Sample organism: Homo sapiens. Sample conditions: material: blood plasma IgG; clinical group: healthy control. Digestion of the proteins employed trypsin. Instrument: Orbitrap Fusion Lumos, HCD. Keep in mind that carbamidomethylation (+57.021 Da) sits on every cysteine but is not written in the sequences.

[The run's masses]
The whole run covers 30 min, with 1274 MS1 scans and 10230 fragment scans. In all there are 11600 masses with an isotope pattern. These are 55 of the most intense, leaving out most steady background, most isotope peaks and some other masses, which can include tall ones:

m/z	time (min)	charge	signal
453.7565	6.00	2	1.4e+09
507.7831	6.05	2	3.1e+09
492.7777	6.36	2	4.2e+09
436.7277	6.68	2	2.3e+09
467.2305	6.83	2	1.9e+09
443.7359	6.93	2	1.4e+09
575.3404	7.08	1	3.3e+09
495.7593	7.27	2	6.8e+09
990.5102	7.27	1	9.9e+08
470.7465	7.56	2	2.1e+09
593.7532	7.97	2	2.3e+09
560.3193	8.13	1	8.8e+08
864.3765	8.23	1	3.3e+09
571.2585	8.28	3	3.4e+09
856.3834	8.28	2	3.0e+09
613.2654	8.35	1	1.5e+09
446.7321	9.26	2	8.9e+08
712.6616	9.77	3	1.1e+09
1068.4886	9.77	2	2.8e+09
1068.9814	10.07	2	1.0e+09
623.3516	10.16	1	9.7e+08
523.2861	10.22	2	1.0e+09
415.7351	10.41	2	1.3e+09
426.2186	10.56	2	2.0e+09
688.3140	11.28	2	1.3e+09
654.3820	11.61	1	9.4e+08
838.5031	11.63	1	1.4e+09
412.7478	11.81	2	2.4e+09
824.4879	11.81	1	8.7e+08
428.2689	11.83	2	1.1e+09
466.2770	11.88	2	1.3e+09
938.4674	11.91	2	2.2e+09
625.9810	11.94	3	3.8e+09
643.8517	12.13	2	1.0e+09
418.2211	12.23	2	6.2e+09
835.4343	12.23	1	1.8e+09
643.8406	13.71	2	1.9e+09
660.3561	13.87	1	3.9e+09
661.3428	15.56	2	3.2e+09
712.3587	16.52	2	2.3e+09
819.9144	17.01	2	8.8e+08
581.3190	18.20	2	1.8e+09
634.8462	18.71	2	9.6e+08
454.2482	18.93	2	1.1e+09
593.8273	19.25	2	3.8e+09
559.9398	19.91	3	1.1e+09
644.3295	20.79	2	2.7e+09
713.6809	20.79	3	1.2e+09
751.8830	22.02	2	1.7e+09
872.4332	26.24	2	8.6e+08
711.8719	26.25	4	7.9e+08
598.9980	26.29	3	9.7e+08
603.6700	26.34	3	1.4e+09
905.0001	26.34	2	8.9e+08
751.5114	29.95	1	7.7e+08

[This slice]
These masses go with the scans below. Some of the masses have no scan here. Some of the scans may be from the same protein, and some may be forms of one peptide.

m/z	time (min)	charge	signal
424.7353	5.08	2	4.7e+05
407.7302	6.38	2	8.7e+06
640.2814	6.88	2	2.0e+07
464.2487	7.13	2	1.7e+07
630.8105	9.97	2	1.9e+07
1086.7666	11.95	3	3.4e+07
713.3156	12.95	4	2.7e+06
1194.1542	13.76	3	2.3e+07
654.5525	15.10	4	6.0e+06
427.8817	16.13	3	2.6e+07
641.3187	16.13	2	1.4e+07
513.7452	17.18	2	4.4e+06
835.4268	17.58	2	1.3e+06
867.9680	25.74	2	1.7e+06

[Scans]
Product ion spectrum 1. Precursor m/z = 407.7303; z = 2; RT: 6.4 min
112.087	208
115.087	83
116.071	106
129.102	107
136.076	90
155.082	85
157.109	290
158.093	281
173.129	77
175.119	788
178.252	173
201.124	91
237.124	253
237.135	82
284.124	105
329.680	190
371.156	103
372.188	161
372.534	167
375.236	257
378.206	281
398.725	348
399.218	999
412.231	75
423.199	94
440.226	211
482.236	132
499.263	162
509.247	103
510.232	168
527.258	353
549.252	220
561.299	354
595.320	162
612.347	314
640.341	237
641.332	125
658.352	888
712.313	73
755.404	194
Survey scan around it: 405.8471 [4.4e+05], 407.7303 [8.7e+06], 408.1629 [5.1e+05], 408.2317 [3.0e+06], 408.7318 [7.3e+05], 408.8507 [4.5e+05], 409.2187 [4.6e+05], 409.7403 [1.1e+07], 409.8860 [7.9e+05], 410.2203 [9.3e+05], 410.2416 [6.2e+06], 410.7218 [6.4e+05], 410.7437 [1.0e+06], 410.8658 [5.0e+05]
Fragment ions: {"R-NH3 immonium": 112.09, "y1-H2O+": 157.11, "y1-NH3+": 158.09, "y1+": 175.12, "y4-NH3++": 237.12, "b2-NH3+": 237.14, "y6++": 329.68, "int. PASD": 371.16, "p-H2O++": 398.73, "p-NH3++": 399.22, "b4+": 412.23, "a5+": 499.26, "b5-H2O+": 509.25, "b5-NH3+": 510.23, "b5+": 527.26, "y5+": 561.30, "a6+": 612.35, "b6+": 640.34, "y6-NH3+": 641.33, "y6+": 658.35}
Peptide: RPASDIR
Confidence in the match: very likely
Source protein: Acid-sensing ion channel 3 (ASIC3, Q9UHC3)

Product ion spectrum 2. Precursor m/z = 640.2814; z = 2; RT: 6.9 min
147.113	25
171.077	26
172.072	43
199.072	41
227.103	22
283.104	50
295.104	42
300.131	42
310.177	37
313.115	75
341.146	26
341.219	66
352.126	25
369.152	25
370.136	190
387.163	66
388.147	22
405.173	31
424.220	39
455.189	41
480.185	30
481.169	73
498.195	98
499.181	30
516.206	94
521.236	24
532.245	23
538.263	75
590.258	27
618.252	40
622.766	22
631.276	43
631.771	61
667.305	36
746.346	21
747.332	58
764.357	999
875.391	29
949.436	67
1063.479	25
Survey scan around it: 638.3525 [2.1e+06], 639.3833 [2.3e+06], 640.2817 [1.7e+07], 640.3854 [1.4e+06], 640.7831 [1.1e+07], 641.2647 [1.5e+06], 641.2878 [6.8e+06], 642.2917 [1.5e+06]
Fragment ions: {"y1+": 147.11, "int. NG": 172.07, "b2-H2O+": 199.07, "int. PE": 227.10, "int. NGQ": 300.13, "y2+": 310.18, "b3-H2O+": 313.12, "int. PEN": 341.15, "b4-H2O+": 370.14, "int. SNGQ": 387.16, "b4+": 388.15, "y3+": 424.22, "int. PENN": 455.19, "b5-H2O+": 498.20, "b5-NH3+": 499.18, "b5+": 516.21, "y4-NH3+": 521.24, "y9++": 532.25, "y4+": 538.26, "int. PENNY": 618.25, "p-H2O++": 631.28, "p-NH3++": 631.77, "y5+": 667.31, "y6-H2O+": 746.35, "y6-NH3+": 747.33, "y6+": 764.36, "y7-NH3+": 875.39, "y8+": 949.44, "y9+": 1063.48}
Peptide: ESNGQPENNYK
Confidence in the match: near certain
Source protein: Immunoglobulin gamma-1 heavy chain (P0DOX5) (or a close relative)

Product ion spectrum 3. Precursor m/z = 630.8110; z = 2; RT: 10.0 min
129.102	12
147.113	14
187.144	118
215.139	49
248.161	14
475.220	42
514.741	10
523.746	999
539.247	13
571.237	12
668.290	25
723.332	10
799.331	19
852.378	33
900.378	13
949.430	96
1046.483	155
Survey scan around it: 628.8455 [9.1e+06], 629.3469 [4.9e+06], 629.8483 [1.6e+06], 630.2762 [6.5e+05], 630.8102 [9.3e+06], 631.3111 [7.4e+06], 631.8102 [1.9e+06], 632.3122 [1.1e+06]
Fragment ions: {"y1-H2O+": 129.10, "y1+": 147.11, "a2+": 187.14, "b2+": 215.14, "y2+": 248.16, "y8++": 475.22, "y9-H2O++": 514.74, "y9++": 523.75, "int. PPSQE": 539.25, "int. PSQEE": 571.24, "int. PPSQEE": 668.29, "y7+": 852.38, "y8+": 949.43, "y9+": 1046.48}
Peptide: TLPPSQEEMTK
Confidence in the match: near certain
Source protein: Immunoglobulin heavy constant gamma 4 (IGHG4, P01861)

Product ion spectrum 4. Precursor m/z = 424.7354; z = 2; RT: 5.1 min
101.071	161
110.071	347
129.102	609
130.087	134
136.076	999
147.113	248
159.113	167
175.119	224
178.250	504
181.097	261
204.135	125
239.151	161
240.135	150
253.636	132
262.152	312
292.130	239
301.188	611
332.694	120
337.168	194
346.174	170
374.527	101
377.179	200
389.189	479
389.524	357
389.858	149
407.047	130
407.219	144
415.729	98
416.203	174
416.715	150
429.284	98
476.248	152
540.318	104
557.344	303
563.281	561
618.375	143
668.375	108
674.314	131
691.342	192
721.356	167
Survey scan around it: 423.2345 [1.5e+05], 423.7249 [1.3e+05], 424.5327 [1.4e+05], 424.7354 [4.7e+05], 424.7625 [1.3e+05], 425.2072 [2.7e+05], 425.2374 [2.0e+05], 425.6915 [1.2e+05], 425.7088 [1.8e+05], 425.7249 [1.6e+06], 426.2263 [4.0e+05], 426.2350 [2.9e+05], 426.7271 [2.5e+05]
Fragment ions: {"Q immonium": 101.07, "y1-H2O+": 129.10, "y1-NH3+": 130.09, "Y immonium": 136.08, "y1+": 147.11, "y2+": 204.14, "b2+": 292.13, "y3+": 301.19, "p-H2O++": 415.73, "y4+": 429.28, "y5-NH3+": 540.32, "y5+": 557.34, "y6-NH3+": 668.38}
Peptide: YQQKPGK
Confidence in the match: near certain
Source protein: Immunoglobulin kappa light chain (P0DOX7) (or a close relative)

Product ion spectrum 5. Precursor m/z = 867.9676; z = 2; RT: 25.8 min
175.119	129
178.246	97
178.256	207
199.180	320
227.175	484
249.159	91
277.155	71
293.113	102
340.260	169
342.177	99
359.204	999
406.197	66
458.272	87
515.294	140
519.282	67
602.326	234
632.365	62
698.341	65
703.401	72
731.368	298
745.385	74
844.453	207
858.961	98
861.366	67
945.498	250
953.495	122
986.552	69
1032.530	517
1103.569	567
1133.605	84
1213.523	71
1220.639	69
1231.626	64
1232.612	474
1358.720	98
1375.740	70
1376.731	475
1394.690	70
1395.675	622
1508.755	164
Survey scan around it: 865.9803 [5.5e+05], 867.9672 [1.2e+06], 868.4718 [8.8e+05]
Fragment ions: nothing assigned
Peptide: no reliable match

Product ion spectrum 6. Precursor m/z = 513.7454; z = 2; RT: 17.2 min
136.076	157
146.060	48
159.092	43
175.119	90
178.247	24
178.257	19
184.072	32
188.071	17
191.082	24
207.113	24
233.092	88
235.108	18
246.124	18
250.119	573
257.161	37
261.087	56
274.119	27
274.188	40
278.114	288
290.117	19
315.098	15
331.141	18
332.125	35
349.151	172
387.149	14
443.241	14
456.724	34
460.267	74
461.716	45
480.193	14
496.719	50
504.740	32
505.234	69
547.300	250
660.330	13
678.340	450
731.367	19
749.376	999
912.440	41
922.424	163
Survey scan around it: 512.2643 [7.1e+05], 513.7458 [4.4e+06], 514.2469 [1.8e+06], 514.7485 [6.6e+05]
Fragment ions: {"Y immonium": 136.08, "W immonium": 159.09, "y1+": 175.12, "b2-H2O+": 233.09, "y2-NH3+": 257.16, "y2+": 274.19, "y3-NH3+": 443.24, "y3+": 460.27, "y7-NH3++": 461.72, "int. YAMN": 480.19, "p-H2O++": 504.74, "p-NH3++": 505.23, "y7-NH3+": 922.42}
Peptide: SYAMNWVR
Confidence in the match: toss-up
Source protein: Immunoglobulin heavy variable 7-4-1 (IGHV7-4-1, A0A0J9YVY3), if the peptide is right

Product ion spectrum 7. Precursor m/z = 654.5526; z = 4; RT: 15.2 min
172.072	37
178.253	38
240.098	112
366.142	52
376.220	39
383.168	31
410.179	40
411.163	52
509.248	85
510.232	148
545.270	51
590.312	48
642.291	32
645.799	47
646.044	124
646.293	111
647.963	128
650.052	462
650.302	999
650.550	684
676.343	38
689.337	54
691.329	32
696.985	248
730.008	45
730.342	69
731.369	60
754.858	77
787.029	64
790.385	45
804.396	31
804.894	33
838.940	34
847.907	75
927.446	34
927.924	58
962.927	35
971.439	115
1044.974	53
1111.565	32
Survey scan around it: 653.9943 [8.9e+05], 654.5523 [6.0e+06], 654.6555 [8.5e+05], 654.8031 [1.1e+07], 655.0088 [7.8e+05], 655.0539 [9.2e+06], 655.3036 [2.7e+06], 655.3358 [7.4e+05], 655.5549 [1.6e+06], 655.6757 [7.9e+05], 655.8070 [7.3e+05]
Fragment ions: {"int. GN": 172.07, "b2-NH3+": 240.10, "y3+": 376.22, "b4-H2O+": 410.18, "b4-NH3+": 411.16, "b5-H2O+": 509.25, "b5-NH3+": 510.23, "y16+++": 647.96, "p-H2O++++": 650.05, "p-NH3++++": 650.30, "p-NH3++++ isotope": 650.55, "y5+": 676.34, "y11++": 689.34, "y17+++": 696.99, "y18+++": 730.01, "y18+++ isotope": 730.34, "y12++": 754.86, "y20+++": 787.03, "y6+": 790.39, "y13++": 804.40, "y13++ isotope": 804.89, "y14++": 847.91, "y7+": 927.45, "y15++": 927.92, "y16-NH3++": 962.93, "y16++": 971.44, "y17++": 1044.97, "y9+": 1111.57}
Peptide: QQGNVFSCSVMHEALHNHYTQK
Confidence in the match: near certain
Source protein: Immunoglobulin gamma-1 heavy chain (P0DOX5) (or a close relative)

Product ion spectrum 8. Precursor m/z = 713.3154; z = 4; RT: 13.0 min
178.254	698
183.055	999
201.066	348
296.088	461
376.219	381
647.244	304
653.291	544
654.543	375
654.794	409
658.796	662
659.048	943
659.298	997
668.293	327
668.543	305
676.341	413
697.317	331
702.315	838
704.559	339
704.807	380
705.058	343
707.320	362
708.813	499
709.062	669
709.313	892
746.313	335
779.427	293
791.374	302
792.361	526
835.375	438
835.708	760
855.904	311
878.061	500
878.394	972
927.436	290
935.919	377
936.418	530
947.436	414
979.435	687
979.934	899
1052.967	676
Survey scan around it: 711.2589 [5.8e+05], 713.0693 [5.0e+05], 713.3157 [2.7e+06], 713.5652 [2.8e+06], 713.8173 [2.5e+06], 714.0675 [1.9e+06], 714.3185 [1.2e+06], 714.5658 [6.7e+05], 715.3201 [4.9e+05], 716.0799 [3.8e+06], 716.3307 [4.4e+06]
Fragment ions: {"y3+": 376.22, "b5+": 647.24, "y16+++": 653.29, "y22++++": 658.80, "y22++++ isotope": 659.05, "y22++++ 2nd isotope": 659.30, "y5+": 676.34, "p-CH4SO++++": 697.32, "y17+++": 702.32, "p-H2O++++": 708.81, "p-NH3++++": 709.06, "p-NH3++++ isotope": 709.31, "b6+": 746.31, "y20+++": 792.36, "y21+++": 835.38, "y21+++ isotope": 835.71, "y14++": 855.90, "y22+++": 878.06, "y22+++ isotope": 878.39, "y7+": 927.44, "y15++": 935.92, "y15++ isotope": 936.42, "y16-CH4SO++": 947.44, "y16++": 979.44, "y16++ isotope": 979.93, "y17++": 1052.97}
Peptide: W(+31.99)QEGNVFSCSVM(+15.99)HEALHNHYTQK
Confidence in the match: likely
Source protein: Immunoglobulin heavy constant gamma 4 (IGHG4, P01861), if the peptide is right

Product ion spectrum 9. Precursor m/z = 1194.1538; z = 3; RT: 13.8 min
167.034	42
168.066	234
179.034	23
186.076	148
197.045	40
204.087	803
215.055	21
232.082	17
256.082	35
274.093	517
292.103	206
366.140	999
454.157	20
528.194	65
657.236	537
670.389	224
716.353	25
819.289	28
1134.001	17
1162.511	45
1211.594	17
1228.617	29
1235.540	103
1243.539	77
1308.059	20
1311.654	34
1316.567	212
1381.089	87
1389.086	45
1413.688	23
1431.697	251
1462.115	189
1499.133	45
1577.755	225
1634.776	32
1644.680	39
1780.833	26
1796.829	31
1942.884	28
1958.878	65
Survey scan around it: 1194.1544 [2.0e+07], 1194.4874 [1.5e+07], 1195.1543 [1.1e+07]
Fragment ions: nothing assigned
Peptide: no peptide assigned

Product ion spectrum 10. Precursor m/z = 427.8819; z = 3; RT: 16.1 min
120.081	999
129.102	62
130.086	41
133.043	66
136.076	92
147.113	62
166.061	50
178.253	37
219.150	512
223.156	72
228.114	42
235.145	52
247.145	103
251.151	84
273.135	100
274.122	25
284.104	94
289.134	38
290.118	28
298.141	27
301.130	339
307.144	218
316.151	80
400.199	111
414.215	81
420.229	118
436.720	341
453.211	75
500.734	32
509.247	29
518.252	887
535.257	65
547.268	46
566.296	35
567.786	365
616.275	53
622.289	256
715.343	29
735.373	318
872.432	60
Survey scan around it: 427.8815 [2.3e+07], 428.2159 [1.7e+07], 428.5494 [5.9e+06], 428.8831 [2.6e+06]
Fragment ions: {"F immonium": 120.08, "y1-H2O+": 129.10, "y1-NH3+": 130.09, "C(cam) immonium": 133.04, "Y immonium": 136.08, "y1+": 147.11, "a2+": 219.15, "int. HL-CO": 223.16, "b2+": 247.15, "int. HL": 251.15, "int. YH-CO": 273.14, "int. LC": 274.12, "y2-H2O+": 289.13, "y2-NH3+": 290.12, "int. LSD-H2O": 298.14, "int. YH": 301.13, "y2+": 307.14, "int. LSD": 316.15, "int. VYH": 400.20, "int. YHL": 414.22, "y3+": 420.23, "y7++": 436.72, "int. HLSD": 453.21, "y8-H2O++": 509.25, "y8++": 518.25, "y4+": 535.26, "b4+": 547.27, "y9++": 567.79, "y5+": 622.29, "y6+": 735.37, "y7+": 872.43}
Peptide: FVYHLSDLCK
Confidence in the match: near certain
Source protein: Immunoglobulin J chain (JCHAIN, P01591)

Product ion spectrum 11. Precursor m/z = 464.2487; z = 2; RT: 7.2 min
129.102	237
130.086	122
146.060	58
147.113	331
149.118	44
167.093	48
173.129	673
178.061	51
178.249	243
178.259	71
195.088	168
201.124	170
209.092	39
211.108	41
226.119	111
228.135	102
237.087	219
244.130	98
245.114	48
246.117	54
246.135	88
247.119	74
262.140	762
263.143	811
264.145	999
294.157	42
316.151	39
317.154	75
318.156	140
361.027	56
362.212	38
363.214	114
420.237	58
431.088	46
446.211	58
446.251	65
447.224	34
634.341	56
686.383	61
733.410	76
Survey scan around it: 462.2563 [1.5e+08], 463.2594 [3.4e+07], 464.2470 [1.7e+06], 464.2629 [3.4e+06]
Fragment ions: {"y1-H2O+": 129.10, "y1-NH3+": 130.09, "y1+": 147.11, "a2+": 167.09, "b2+": 195.09, "y2-H2O+": 244.13, "y2-NH3+": 245.11, "y2+": 262.14, "b3+": 294.16, "y3-NH3+": 316.15, "y6+": 634.34, "y7+": 733.41}
Peptide: GHVTISADK
Confidence in the match: near certain
Source protein: Immunoglobulin heavy variable 5-10-1 (IGHV5-10-1, A0A0J9YXX1)

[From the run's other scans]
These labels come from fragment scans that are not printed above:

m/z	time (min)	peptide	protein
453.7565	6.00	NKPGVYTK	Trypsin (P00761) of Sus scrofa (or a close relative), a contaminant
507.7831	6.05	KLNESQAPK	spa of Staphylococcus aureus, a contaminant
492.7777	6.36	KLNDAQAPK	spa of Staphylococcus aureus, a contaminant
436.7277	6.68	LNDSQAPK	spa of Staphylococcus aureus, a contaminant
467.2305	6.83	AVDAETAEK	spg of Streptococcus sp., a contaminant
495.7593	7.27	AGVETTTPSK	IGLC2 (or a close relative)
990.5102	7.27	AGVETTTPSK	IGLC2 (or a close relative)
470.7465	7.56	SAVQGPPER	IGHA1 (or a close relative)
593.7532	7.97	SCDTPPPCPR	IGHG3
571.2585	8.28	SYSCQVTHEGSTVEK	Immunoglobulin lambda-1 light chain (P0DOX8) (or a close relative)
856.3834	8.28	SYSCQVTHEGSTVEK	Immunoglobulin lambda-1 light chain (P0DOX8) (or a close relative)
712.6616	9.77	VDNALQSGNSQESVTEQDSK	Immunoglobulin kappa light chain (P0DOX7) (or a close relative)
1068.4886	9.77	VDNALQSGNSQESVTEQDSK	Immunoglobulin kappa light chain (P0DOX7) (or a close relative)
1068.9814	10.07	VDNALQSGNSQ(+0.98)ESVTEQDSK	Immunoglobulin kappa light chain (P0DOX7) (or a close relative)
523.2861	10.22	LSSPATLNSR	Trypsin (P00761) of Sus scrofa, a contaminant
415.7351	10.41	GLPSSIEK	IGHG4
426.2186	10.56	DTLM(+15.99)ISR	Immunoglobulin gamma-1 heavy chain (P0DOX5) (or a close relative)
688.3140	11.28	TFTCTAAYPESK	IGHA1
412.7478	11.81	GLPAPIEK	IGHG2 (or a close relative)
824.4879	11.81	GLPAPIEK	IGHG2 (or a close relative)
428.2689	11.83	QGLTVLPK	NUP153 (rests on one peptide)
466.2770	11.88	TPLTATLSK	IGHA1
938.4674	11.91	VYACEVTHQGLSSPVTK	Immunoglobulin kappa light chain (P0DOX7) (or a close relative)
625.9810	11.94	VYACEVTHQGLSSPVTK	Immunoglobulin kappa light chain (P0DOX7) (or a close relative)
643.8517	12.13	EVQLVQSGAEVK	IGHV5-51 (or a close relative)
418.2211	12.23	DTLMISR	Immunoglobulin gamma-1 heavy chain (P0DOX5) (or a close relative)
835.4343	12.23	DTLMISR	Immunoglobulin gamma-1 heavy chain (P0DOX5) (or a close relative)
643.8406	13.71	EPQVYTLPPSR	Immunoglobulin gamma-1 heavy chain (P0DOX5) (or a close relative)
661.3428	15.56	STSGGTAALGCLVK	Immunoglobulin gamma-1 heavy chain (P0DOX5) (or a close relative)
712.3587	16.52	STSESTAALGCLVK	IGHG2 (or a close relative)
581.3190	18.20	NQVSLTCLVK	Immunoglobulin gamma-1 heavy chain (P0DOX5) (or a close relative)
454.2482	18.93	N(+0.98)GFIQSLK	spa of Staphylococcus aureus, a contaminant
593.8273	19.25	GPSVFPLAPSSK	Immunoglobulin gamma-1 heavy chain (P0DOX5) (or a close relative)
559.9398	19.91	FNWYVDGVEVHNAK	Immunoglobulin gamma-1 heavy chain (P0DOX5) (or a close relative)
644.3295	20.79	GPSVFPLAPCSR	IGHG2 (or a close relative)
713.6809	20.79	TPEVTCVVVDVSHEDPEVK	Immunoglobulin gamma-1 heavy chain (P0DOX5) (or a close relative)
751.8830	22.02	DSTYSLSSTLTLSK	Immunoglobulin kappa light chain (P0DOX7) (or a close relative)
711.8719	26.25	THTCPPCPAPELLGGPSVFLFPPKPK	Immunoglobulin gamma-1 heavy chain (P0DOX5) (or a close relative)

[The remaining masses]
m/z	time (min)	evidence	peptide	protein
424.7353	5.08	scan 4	YQQKPGK	Immunoglobulin kappa light chain (P0DOX7) (or a close relative)
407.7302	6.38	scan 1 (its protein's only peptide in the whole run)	RPASDIR	ASIC3 (rests on one peptide)
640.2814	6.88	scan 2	ESNGQPENNYK	Immunoglobulin gamma-1 heavy chain (P0DOX5) (or a close relative)
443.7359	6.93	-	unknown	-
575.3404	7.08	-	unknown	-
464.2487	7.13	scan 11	GHVTISADK	IGHV5-10-1
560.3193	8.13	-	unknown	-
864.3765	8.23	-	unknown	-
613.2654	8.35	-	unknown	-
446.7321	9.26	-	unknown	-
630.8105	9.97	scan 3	TLPPSQEEMTK	IGHG4
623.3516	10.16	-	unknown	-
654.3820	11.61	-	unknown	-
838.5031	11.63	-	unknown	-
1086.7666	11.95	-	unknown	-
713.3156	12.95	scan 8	W(+31.99)QEGNVFSCSVM(+15.99)HEALHNHYTQK (uncertain)	IGHG4, if the peptide is right
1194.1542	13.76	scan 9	unknown	-
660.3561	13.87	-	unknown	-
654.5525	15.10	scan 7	QQGNVFSCSVMHEALHNHYTQK	Immunoglobulin gamma-1 heavy chain (P0DOX5) (or a close relative)
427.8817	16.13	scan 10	FVYHLSDLCK	JCHAIN
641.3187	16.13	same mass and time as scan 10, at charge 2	FVYHLSDLCK	JCHAIN
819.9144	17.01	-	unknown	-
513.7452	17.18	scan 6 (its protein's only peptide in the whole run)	SYAMNWVR (only a guess)	IGHV7-4-1, if the peptide is right (rests on one peptide)
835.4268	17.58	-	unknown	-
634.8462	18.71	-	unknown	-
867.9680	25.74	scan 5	unknown	-
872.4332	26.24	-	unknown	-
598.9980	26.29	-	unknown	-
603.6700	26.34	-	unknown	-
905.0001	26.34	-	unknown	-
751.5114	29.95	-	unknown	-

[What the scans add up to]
- Scans 2 and 7: 2 peptides of Immunoglobulin gamma-1 heavy chain (P0DOX5). These scans cover residues 384-394 and 420-441 of its 449 residues. Each could also come from a close relative.